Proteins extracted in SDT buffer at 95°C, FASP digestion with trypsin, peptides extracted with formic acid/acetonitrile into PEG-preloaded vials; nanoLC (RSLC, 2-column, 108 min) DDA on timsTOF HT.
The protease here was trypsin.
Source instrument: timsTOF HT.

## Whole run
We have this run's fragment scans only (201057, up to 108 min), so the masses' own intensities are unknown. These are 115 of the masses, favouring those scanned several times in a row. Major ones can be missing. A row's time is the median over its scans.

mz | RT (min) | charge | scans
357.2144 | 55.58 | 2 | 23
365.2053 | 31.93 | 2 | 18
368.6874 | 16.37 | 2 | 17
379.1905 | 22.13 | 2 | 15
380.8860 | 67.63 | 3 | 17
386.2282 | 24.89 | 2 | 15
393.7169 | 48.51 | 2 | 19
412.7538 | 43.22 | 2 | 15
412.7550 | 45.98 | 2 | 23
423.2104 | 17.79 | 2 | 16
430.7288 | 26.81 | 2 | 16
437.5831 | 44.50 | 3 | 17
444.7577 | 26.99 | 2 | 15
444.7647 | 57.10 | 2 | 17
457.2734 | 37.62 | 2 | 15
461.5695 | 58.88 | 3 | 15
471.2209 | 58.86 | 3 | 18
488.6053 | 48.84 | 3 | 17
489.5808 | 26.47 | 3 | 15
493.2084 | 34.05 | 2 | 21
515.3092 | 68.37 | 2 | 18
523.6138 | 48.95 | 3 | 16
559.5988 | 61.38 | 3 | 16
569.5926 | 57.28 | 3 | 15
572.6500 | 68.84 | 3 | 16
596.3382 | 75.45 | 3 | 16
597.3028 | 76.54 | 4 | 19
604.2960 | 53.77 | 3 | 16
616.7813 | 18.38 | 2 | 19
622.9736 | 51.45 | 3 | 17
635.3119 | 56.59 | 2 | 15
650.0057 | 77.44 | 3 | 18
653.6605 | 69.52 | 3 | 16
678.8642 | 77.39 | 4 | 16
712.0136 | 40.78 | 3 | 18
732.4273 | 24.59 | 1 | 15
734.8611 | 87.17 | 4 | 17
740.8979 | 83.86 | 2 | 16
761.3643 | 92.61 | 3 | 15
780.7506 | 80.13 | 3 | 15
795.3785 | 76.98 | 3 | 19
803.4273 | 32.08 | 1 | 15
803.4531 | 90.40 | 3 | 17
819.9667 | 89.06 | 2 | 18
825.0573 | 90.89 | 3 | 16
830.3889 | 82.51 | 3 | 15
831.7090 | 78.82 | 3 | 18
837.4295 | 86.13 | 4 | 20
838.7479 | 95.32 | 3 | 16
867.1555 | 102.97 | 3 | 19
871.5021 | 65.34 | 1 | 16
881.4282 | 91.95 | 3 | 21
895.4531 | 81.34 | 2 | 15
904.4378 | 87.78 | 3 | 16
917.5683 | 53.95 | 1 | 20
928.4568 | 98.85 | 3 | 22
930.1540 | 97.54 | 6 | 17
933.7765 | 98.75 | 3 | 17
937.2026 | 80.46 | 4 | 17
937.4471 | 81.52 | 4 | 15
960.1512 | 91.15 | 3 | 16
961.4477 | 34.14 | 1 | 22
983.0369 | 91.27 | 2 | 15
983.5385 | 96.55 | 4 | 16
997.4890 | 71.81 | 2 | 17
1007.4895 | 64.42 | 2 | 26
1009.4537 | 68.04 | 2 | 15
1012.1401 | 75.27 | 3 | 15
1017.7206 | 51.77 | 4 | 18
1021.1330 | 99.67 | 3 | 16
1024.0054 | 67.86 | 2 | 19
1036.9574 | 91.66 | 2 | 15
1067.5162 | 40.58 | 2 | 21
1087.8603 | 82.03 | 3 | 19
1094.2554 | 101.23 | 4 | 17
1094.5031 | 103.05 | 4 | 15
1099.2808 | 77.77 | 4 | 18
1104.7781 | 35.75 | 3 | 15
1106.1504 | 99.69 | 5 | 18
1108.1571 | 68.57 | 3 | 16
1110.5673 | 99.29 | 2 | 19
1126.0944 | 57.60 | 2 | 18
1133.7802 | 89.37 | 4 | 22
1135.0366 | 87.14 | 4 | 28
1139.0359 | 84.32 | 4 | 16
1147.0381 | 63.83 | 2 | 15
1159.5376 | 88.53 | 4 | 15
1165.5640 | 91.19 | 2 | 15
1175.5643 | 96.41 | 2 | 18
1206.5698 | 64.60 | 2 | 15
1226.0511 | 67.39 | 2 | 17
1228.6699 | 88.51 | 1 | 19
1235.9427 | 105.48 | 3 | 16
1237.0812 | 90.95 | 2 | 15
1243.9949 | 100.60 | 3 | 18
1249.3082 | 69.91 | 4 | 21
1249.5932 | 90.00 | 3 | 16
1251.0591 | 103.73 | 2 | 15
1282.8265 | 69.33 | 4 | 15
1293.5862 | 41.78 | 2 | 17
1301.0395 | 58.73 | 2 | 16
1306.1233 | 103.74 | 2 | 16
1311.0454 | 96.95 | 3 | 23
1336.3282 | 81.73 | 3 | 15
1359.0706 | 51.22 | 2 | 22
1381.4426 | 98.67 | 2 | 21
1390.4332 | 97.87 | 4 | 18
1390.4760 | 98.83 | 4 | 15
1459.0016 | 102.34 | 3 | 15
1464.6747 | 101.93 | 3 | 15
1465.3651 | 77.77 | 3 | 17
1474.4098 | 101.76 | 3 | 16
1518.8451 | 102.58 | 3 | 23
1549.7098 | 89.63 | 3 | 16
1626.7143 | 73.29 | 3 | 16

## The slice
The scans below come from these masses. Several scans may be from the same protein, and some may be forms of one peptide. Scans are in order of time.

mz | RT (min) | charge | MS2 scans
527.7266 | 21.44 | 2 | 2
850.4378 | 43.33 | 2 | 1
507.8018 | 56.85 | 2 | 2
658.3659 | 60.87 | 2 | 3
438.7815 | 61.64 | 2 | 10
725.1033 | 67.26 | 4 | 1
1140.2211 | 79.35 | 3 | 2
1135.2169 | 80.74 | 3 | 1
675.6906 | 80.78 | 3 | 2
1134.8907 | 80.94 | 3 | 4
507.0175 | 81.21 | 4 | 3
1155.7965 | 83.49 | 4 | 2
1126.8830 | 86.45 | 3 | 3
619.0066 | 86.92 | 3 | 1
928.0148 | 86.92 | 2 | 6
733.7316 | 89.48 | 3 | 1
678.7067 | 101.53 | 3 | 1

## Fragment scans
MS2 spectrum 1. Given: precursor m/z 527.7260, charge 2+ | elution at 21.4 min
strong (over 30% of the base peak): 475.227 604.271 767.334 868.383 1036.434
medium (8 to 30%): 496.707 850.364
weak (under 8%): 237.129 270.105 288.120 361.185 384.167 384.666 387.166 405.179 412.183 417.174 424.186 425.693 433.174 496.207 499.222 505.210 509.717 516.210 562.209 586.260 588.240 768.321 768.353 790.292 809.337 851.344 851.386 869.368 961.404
Assignments: 361.185: y3 +DAR, 475.227: y4 +N, 604.271: y5 +E, 767.334: y6 +Y, 384.167: y6++, 868.383: y7 +T, 499.222: y8++ +E, 288.120: b3 +GET, 586.260: y5-H2O, 850.364: y7-H2O, 425.693: y7-H2O++, 433.174: b4-H2O
Candidates:
  GETYENDAR [confident, 99%]

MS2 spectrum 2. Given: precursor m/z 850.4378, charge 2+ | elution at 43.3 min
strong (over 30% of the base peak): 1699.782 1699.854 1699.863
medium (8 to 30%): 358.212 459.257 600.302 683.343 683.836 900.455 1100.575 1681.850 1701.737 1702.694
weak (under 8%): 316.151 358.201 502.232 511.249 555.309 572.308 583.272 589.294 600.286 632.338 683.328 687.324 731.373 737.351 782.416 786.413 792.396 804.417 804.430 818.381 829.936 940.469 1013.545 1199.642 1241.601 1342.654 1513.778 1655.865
Assignments: 358.212: y3 +PNK, 459.257: y4 +T, 786.413: y7 +NNV, 900.455: y8 +N, 1013.545: y9 +I, 1100.575: y10 +S, 1199.642: y11 +V, 1513.778: y14 +EAN, 316.151: b3 +VSE, 600.302: b6 +ANV, 687.324: b7 +S, 1241.601: b12, 1342.654: b13 +T, 792.396: y15-NH3++, 583.272: b6-NH3, 782.416: b8-H2O, 572.308: a6, 1699.863: precursor
Candidates:
  VSEANVSINNNVTPNK [confident, 99%]
Source protein: Uncharacterized protein (PSV3_00297, A0AAF0AN79, Pseudomonas phage PSV3)

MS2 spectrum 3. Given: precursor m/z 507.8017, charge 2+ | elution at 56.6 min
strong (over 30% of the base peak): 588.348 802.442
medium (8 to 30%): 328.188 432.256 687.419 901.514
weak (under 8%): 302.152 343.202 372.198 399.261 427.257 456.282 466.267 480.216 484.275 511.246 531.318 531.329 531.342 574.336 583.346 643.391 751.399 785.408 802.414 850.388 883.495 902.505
Assignments: 432.256: y4, 531.329: y5 +V, 588.348: y6 +G, 687.419: y7 +V, 802.442: y8 +D, 901.514: y9 +V, 328.188: b3 +IVD, 427.257: b4 +V, 484.275: b5 +G, 583.346: b6 +V, 302.152: y3-NH3, 785.408: y8-NH3, 883.495: y9-H2O, 466.267: b5-H2O, 399.261: a4, 456.282: a5
Candidates:
  IVDVGVLSGR [confident, 99%]

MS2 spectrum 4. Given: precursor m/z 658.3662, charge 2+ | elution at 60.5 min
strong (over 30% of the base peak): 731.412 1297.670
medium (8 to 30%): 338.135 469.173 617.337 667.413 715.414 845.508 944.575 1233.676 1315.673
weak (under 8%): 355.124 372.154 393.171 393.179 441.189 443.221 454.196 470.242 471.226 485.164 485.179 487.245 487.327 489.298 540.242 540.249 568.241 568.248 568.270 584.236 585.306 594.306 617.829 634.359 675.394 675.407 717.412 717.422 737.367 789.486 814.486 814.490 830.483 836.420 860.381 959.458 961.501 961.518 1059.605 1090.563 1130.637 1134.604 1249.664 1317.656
Assignments: 489.298: y5, 675.407: y7 +SV, 845.508: y9 +GL, 944.575: y10 +V, 1059.605: y11 +D, 1130.637: y12 +A, 372.154: b4, 471.226: b5 +V, 355.124: b4-NH3, 454.196: b5-NH3, 443.221: a5
Candidates:
  ANADVGLSVISAAK [fairly confident, 90%]
Source protein: Uncharacterized protein (PSV3_00297, A0AAF0AN79, Pseudomonas phage PSV3)

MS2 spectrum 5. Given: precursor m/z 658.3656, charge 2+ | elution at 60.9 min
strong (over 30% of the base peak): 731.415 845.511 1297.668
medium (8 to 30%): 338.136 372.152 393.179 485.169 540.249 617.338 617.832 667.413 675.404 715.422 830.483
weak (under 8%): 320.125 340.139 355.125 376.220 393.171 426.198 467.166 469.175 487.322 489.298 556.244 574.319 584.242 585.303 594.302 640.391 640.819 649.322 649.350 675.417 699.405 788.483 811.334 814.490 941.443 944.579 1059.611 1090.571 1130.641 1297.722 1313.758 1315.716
Same precursor as scan 4 and at about the same time. Recurring here: scan 4's b4, y7, y9, y10, y11 and y12.
Assignments: 376.220: y4, 675.404: y7 +SVI, 788.483: y8 +L, 845.511: y9 +G, 944.579: y10 +V, 1059.611: y11 +D, 1130.641: y12 +A, 372.152: b4, 355.125: b4-NH3, 1315.716: precursor
Candidates:
  ANADVGLSVISAAK [confident, 99%]
Source protein: Uncharacterized protein (PSV3_00297, A0AAF0AN79, Pseudomonas phage PSV3)

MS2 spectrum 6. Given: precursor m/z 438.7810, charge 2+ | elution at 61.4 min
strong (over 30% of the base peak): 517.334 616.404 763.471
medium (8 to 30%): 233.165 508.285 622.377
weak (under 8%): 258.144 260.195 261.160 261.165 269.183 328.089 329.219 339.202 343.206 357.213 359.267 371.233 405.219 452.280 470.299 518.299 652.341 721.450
Assignments: 260.195: y2 +IK, 359.267: y3 +V, 517.334: y5 +GT, 616.404: y6 +V, 763.471: y7 +F, 261.160: b2 +LF, 518.299: b5 +VGT, 233.165: a2, 258.144: internal-VGT, 357.213: internal-VGTV
Candidates:
  LFVGTVIK [fairly confident, 85%]
Source protein: Uncharacterized protein (PSV3_00297, A0AAF0AN79, Pseudomonas phage PSV3)

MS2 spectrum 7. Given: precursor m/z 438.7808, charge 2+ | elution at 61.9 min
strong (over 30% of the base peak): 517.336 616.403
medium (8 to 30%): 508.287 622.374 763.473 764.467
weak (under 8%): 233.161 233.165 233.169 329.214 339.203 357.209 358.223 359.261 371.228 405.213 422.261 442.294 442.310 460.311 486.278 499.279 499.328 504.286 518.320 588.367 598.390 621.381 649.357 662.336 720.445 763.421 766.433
Same precursor as scan 6. The peaks in common include that scan's y3, y5, y6 and y7.
Assignments: 359.261: y3 +VIK, 460.311: y4 +T, 517.336: y5 +G, 616.403: y6 +V, 763.473: y7 +F, 499.328: y5-H2O, 598.390: y6-H2O, 233.165: a2, 371.228: internal-GTVI, 405.213: internal-FVGT
Candidates:
  LFVGTVIK [fairly confident, 95%]
Source protein: Uncharacterized protein (PSV3_00297, A0AAF0AN79, Pseudomonas phage PSV3)

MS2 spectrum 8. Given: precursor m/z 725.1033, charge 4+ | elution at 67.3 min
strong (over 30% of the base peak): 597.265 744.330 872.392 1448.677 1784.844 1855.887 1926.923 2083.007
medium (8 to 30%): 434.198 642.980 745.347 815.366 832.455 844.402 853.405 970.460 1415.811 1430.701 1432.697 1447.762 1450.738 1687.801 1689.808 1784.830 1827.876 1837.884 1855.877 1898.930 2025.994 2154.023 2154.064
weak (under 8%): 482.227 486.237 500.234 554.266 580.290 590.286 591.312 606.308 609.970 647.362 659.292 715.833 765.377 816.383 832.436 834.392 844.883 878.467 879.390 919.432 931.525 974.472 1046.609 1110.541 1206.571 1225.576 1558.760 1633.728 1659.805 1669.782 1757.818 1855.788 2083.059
Assignments: 434.198: y4, 597.265: y5 +Y, 744.330: y6 +F, 872.392: y8 +GA, 486.237: y9++ +V, 1206.571: y22++, 815.366: b7, 1430.701: b12, 1558.760: b13 +Q, 1687.801: b14 +E, 844.402: b14++, 1784.844: b15 +P, 1855.887: b16 +A, 1926.923: b17 +A, 642.980: b17+++, 2025.994: b18 +V, 2083.007: b19 +G, 2154.064: b20 +A, 1669.782: b14-H2O, 1837.884: b16-H2O, 919.432: b16-H2O++, 1659.805: a14, 1898.930: a17, 500.234: internal-LEQE
Candidates:
  LKDEDDVVHHLEQEPAAVGAFYSDGR [confident, 99%]

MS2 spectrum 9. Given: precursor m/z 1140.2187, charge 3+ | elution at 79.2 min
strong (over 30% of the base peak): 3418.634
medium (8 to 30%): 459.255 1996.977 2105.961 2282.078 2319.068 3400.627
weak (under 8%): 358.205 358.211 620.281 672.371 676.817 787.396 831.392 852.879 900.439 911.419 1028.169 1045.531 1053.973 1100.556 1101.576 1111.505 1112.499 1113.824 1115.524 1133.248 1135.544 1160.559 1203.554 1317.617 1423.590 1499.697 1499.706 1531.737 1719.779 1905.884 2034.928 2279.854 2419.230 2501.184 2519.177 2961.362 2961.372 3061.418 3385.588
Against scan 2, the neutral mass is about 1718.77 Da heavier. The peaks in common include that scan's y3, y4 and y10. Shifted by that mass: scan 2's b3 to 2034.928 (b20 here), b6 to 2319.068 (b23 here), b13 to 3061.418 (b30 here).
Assignments: 358.211: y3 +PNK, 459.255: y4 +T, 672.371: y6 +NV, 1100.556: y10, 2419.230: y23, 620.281: b13++, 676.817: b14++ +L, 1499.697: b15 +F, 1719.779: b17 +GY, 1905.884: b19 +VS, 2034.928: b20 +E, 2105.961: b21 +A, 2319.068: b23 +NV, 1203.554: b24++ +S, 2519.177: b25 +I, 3061.418: b30, 2501.184: b25-H2O, 3418.634: precursor
Candidates:
  M[Oxidation]AVHDAASSNPAALFGYVSEANVSINNNVTPNK [fairly confident, 90%]
Source protein: Uncharacterized protein (PSV3_00297, A0AAF0AN79, Pseudomonas phage PSV3)

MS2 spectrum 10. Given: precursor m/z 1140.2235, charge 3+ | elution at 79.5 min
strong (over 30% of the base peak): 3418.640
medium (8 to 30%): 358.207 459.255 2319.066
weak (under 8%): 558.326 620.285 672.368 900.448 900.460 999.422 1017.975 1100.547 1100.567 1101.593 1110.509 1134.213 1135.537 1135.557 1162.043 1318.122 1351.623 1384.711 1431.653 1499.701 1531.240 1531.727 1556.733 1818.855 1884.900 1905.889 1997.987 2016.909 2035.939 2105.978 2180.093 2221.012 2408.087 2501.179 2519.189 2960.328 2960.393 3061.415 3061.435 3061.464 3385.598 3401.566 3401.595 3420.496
Same precursor as scan 9 and at about the same time. Recurring here: that scan's b21, b23, b25, b30, y3, y4, y6 and y10.
Assignments: 358.207: y3 +PNK, 459.255: y4 +T, 558.326: y5 +V, 672.368: y6 +N, 900.448: y8 +NN, 1100.567: y10 +SI, 1384.711: y13 +ANV, 2180.093: y20, 620.285: b13++, 1499.701: b15 +LF, 1556.733: b16 +G, 1818.855: b18 +YV, 1905.889: b19 +S, 1017.975: b20++ +E, 2105.978: b21 +A, 1110.509: b22++ +N, 2319.066: b23 +V, 2519.189: b25 +SI, 2960.393: b29, 3061.435: b30 +T, 1531.240: b30++, 2016.909: b20-H2O, 2501.179: b25-H2O, 1134.213: precursor-H2O+++, 3418.640: precursor
Candidates:
  M[Oxidation]AVHDAASSNPAALFGYVSEANVSINNNVTPNK [fairly confident, 90%]
Source protein: Uncharacterized protein (PSV3_00297, A0AAF0AN79, Pseudomonas phage PSV3)

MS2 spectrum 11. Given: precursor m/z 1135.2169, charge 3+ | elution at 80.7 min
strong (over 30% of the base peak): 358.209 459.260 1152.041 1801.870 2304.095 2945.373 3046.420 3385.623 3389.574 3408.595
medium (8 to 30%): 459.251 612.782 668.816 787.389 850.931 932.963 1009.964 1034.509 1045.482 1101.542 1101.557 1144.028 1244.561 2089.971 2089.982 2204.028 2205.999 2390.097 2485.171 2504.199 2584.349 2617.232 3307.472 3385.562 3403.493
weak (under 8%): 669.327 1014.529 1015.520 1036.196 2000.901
Relative to scan 9, this peptide measures about 15.01 Da lighter. Recurring here: that scan's y3 and y4. Moved by the same mass: scan 9's b30 to 3046.420.
Assignments: 358.209: y3 +PNK, 459.260: y4 +T, 787.389: y7 +N[Deamidated]NV, 1014.529: y9 +IN, 1101.557: y10 +S, 850.931: y16++, 1034.509: y19++ +FGY, 668.816: b14++, 1009.964: b20++, 2089.971: b21 +A, 1045.482: b21++, 2204.028: b22 +N, 1152.041: b23++ +V, 2390.097: b24 +S, 2617.232: b26 +IN, 2945.373: b29 +N[Deamidated]NV, 3046.420: b30 +T, 2000.901: b20-H2O, 2485.171: b25-H2O
Candidates:
  MAVHDAASSNPAALFGYVSEANVSINN[Deamidated]NVTPNK [tentative, 50%]
  MAVHDAASSNPAALFGYVSEANVSINNN[Deamidated]VTPNK [doubtful, 30%]
Source protein: Uncharacterized protein (PSV3_00297, A0AAF0AN79, Pseudomonas phage PSV3)

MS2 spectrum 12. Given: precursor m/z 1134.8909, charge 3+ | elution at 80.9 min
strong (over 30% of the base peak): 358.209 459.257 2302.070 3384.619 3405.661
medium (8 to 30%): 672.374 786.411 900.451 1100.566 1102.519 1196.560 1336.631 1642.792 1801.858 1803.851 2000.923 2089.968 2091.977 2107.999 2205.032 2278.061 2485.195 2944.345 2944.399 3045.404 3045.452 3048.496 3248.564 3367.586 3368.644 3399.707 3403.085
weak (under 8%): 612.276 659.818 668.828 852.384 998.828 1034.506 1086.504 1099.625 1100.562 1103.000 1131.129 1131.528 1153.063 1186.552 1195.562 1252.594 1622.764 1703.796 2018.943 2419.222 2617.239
Against scan 9, this peptide measures about 15.98 Da lighter. Recurring here: that scan's y3, y4, y6, y10 and y23. Moved by the same mass, divided by the ion's charge: scan 9's b13++ to 612.276, b14++ to 668.828, b17 to 1703.796, b20 to 2018.943, b21 to 2089.968.
Assignments: 358.209: y3 +PNK, 459.257: y4 +T, 672.374: y6 +NV, 786.411: y7 +N, 900.451: y8 +N, 1100.566: y10 +SI, 2419.222: y23, 1034.506: y30+++, 612.276: b13++, 1336.631: b14 +L, 668.828: b14++, 1703.796: b17 +FGY, 852.384: b17++, 2018.943: b20 +VSE, 2089.968: b21 +A, 1102.519: b22++ +N, 1195.562: b24++ +VS, 2617.239: b26 +IN, 2944.399: b29 +NNV, 3045.452: b30 +T, 1153.063: y22-NH3++, 659.818: b14-H2O++, 2000.923: b20-H2O, 1186.552: b24-H2O++, 2485.195: b25-H2O
Candidates:
  MAVHDAASSNPAALFGYVSEANVSINNNVTPNK [fairly confident, 90%]
Source protein: Uncharacterized protein (PSV3_00297, A0AAF0AN79, Pseudomonas phage PSV3)

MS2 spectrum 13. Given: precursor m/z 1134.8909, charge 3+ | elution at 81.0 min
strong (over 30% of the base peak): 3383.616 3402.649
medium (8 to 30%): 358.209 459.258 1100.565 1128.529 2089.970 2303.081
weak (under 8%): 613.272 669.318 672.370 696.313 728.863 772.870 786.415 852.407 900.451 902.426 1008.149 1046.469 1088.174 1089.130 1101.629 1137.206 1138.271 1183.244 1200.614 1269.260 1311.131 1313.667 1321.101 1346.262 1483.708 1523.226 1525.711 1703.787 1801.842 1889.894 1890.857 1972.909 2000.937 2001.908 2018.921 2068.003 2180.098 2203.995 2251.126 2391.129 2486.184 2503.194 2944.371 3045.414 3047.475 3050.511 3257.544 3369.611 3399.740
The same precursor as scan 12 and at about the same time. Shared peaks include that scan's b29, b30, y3, y4, y6, y7, y8 and y10.
Assignments: 358.209: y3 +PNK, 459.258: y4 +T, 672.370: y6 +NV, 786.415: y7 +N, 900.451: y8 +N, 1100.565: y10 +SI, 1313.667: y12 +NV, 2180.098: y20, 2251.126: y21 +A, 696.313: b7, 1483.708: b15, 1703.787: b17 +GY, 852.407: b17++, 1889.894: b19 +VS, 2018.921: b20 +E, 2089.970: b21 +A, 2203.995: b22 +N, 2303.081: b23 +V, 2503.194: b25 +SI, 2944.371: b29, 3045.414: b30 +T, 1523.226: b30++, 2000.937: b20-H2O, 2001.908: b20-NH3, 2486.184: b25-NH3, 3402.649: precursor
Candidates:
  MAVHDAASSNPAALFGYVSEANVSINNNVTPNK [fairly confident, 90%]
Source protein: Uncharacterized protein (PSV3_00297, A0AAF0AN79, Pseudomonas phage PSV3)

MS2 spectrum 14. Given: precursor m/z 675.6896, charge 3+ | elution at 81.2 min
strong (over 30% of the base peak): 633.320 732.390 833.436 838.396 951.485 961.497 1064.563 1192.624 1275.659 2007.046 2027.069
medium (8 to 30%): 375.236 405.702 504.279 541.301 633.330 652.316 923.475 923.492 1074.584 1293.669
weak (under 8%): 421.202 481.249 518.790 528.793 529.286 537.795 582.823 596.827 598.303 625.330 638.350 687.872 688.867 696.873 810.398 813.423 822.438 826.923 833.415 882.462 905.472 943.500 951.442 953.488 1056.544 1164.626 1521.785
Assignments: 375.236: y3 +LSR, 504.279: y4 +E, 633.320: y5 +E, 732.390: y6 +V, 833.436: y7 +T, 961.497: y8 +Q, 481.249: y8++, 1074.584: y9 +L, 537.795: y9++, 652.316: b5, 838.396: b6 +W, 951.485: b7 +L, 1064.563: b8 +L, 1192.624: b9 +Q, 1293.669: b10 +T, 696.873: b11++ +V, 1521.785: b12 +E, 882.462: b14++ +EL, 528.793: y9-H2O++, 529.286: y9-NH3++, 1275.659: b10-H2O, 687.872: b11-H2O++, 810.398: a6, 923.492: a7, 1164.626: a9
Candidates:
  TRHEQWLLQTVEELSR [confident, 99%]

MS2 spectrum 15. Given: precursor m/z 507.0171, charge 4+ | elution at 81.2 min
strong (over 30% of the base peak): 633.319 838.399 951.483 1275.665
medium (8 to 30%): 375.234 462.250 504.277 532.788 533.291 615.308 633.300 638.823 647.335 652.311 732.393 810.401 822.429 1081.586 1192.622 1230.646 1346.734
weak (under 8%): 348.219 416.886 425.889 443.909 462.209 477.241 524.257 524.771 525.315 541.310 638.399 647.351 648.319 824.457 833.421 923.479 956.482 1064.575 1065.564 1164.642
The same neutral mass as scan 14, at another charge and at about the same time. Recurring here: that scan's b7, b8, b9, y3, y4, y5, y6 and y7.
Assignments: 375.234: y3 +LSR, 504.277: y4 +E, 633.319: y5 +E, 732.393: y6 +V, 833.421: y7 +T, 524.257: b4, 652.311: b5 +Q, 838.399: b6 +W, 951.483: b7 +L, 1064.575: b8 +L, 532.788: b8++, 1192.622: b9 +Q, 647.335: b10++ +T, 615.308: y5-H2O, 1275.665: b10-H2O, 638.823: b10-NH3++, 810.401: a6, 923.479: a7, 541.310: internal-QWLL, 533.291: b8++ isotope
Candidates:
  TRHEQWLLQTVEELSR [confident, 99%]

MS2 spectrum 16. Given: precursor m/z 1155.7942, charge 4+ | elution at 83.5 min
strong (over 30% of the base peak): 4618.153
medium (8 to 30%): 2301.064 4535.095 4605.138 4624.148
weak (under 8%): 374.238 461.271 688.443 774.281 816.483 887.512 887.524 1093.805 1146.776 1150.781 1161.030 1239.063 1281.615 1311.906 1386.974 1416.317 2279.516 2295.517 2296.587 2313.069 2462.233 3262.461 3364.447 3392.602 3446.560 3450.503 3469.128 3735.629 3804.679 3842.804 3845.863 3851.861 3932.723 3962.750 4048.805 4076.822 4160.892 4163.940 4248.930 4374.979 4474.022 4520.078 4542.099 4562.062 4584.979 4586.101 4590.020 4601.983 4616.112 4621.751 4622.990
Assignments: none made
Candidates: unknown

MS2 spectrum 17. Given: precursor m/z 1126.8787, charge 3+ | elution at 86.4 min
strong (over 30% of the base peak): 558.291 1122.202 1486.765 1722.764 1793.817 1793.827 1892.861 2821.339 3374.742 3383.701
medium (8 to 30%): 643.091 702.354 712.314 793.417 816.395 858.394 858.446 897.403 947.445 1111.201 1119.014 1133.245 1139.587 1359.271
Assignments: 558.291: y5, 1486.765: y13, 793.417: y14++ +V, 1722.764: b16, 1793.817: b17 +A, 1892.861: b18 +V, 2821.339: b26
Candidates:
  TLGEGLNGTQC[Carbamidomethyl]EYLEGAVPNE[Methyl]FTLNVPQADK [doubtful, 35%]
Source protein: Uncharacterized protein (PSV3_00297, A0AAF0AN79, Pseudomonas phage PSV3), if the peptide is right

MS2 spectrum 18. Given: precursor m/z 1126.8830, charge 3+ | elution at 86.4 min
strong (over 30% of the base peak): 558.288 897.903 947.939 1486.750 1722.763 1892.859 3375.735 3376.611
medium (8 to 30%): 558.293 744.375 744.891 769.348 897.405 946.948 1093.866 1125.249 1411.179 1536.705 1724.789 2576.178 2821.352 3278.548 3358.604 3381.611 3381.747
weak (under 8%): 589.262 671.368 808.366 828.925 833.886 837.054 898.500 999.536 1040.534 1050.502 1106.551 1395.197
Assignments: none made
Candidates: unknown

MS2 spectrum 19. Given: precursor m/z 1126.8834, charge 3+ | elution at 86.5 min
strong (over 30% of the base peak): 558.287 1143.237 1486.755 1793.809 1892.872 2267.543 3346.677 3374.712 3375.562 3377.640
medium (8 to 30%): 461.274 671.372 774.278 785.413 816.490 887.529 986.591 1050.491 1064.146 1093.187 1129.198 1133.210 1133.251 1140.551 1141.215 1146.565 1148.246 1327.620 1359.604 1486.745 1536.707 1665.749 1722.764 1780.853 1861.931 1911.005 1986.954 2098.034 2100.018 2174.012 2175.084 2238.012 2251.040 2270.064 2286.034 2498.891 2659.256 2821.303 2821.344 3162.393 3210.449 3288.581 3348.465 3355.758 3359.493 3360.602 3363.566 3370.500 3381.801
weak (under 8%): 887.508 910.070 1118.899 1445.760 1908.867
Assignments: none made
Candidates: no confident match

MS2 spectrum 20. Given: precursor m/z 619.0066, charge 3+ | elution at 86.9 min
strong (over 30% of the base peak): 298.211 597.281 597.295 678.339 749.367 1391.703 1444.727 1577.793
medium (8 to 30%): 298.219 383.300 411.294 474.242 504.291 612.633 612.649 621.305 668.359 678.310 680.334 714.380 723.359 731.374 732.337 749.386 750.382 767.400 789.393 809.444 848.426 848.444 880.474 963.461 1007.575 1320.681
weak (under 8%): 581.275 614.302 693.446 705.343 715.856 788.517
Assignments: 474.242: y4, 621.305: y5 +F, 678.339: y6 +G, 749.367: y7 +A, 848.444: y8 +V, 963.461: y9 +D, 1444.727: y14, 298.211: b3 +IAI, 411.294: b4 +L, 1007.575: b10, 732.337: y7-NH3, 383.300: a4
Candidates:
  IAILPPSLSDVAGFNQGR [fairly confident, 90%]

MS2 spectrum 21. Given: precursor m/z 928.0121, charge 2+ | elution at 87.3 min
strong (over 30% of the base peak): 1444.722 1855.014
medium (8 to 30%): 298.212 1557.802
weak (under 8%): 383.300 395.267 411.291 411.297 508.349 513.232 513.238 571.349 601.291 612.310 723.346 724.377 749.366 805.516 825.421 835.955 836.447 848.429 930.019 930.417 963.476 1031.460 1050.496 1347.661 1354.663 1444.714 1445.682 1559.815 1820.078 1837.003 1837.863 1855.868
Same neutral mass as scan 20, at another charge and at about the same time. Shared peaks include that scan's b3, b4, y7, y8, y9 and y14.
Assignments: 749.366: y7, 848.429: y8 +V, 963.476: y9 +D, 1050.496: y10 +S, 1347.661: y13 +PSL, 1444.722: y14 +P, 1557.802: y15 +L, 835.955: y16++ +I, 298.212: b3 +IAI, 411.297: b4 +L, 508.349: b5 +P, 805.516: b8 +PSL, 383.300: a4, 1855.014: precursor, 395.267: internal-AILP
Candidates:
  IAILPPSLSDVAGFNQGR [fairly confident, 90%]

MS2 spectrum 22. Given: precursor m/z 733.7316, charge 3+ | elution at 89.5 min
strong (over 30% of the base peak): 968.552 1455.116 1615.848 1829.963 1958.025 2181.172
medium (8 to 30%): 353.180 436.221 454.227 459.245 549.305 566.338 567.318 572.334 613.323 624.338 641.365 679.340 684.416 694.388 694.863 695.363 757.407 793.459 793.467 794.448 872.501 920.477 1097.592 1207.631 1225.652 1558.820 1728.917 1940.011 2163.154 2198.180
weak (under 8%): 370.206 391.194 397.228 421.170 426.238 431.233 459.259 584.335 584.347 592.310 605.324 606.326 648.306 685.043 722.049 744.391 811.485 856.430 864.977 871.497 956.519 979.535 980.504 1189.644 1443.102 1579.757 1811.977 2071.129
Assignments: 459.245: y3 +FHR, 572.334: y4 +L, 871.497: y6 +LW, 968.552: y7 +P, 1097.592: y8 +E, 549.305: y8++, 1225.652: y9 +Q, 613.323: y9++, 694.863: y10++ +Y, 744.391: y11++ +V, 1558.820: y12 +A, 1615.848: y13 +G, 1728.917: y14 +L, 864.977: y14++, 1829.963: y15 +T, 1958.025: y16 +Q, 979.535: y16++, 2071.129: y17 +L, 370.206: b3 +QLQ, 584.335: b5 +TL, 641.365: b6 +G, 1207.631: y9-H2O, 1811.977: y15-H2O, 1940.011: y16-H2O, 353.180: b3-NH3, 454.227: b4-NH3, 566.338: b5-H2O, 567.318: b5-NH3, 624.338: b6-NH3, 694.388: b7-H2O, 695.363: b7-NH3, 793.459: b8-H2O, 794.448: b8-NH3, 956.519: b9-H2O
Candidates:
  QLQTLGAVYQEPLWLFHR [confident, 99%]

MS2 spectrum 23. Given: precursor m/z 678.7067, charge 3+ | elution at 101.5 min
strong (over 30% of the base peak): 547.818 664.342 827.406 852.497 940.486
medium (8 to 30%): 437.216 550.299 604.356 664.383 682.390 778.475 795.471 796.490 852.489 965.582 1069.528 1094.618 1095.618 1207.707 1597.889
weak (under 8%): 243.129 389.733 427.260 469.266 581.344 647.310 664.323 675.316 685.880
Assignments: 437.216: y3 +FDR, 550.299: y4 +L, 664.342: y5 +N, 827.406: y6 +Y, 940.486: y7 +L, 1069.528: y8 +E, 581.344: b5, 682.390: b6 +T, 795.471: b7 +L, 852.497: b8 +G, 965.582: b9 +L, 1094.618: b10 +E, 547.818: b10++, 1207.707: b11 +L, 604.356: b11++, 685.880: b12++ +Y, 1597.889: b14 +NL, 647.310: y5-NH3, 664.383: b6-H2O, 389.733: b7-NH3++
Candidates:
  VRPDLTLGLELYNLFDR [confident, 99%]

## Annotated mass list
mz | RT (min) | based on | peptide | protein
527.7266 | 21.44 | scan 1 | GETYENDAR | -
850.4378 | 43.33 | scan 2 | VSEANVSINNNVTPNK | Uncharacterized protein (A0AAF0AN79)
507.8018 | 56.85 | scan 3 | IVDVGVLSGR | -
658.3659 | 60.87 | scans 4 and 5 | ANADVGLSVISAAK | Uncharacterized protein (A0AAF0AN79)
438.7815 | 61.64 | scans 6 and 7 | LFVGTVIK | Uncharacterized protein (A0AAF0AN79)
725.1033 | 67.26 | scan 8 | LKDEDDVVHHLEQEPAAVGAFYSDGR | -
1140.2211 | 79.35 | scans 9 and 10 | M[Oxidation]AVHDAASSNPAALFGYVSEANVSINNNVTPNK | Uncharacterized protein (A0AAF0AN79)
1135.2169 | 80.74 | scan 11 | MAVHDAASSNPAALFGYVSEANVSINN[Deamidated]NVTPNK (site uncertain) | Uncharacterized protein (A0AAF0AN79)
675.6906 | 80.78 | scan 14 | TRHEQWLLQTVEELSR | -
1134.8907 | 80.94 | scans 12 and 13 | MAVHDAASSNPAALFGYVSEANVSINNNVTPNK | Uncharacterized protein (A0AAF0AN79)
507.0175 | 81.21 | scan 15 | TRHEQWLLQTVEELSR | -
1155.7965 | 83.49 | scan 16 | unknown | -
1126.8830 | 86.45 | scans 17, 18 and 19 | TLGEGLNGTQC[Carbamidomethyl]EYLEGAVPNE[Methyl]FTLNVPQADK (only a guess) | Uncharacterized protein (A0AAF0AN79), if the peptide is right
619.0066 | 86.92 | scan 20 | IAILPPSLSDVAGFNQGR | -
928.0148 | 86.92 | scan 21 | IAILPPSLSDVAGFNQGR | -
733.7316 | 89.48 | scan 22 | QLQTLGAVYQEPLWLFHR | -
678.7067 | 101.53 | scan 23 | VRPDLTLGLELYNLFDR | -

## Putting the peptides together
- Scans 2, 4, 5, 6, 7, 9, 10, 11, 12 and 13: 4 peptides of Uncharacterized protein (PSV3_00297, A0AAF0AN79, Pseudomonas phage PSV3). These scans cover residues 269-276, 372-404 and 440-453 of its 511 residues. Scan 17 may belong here too.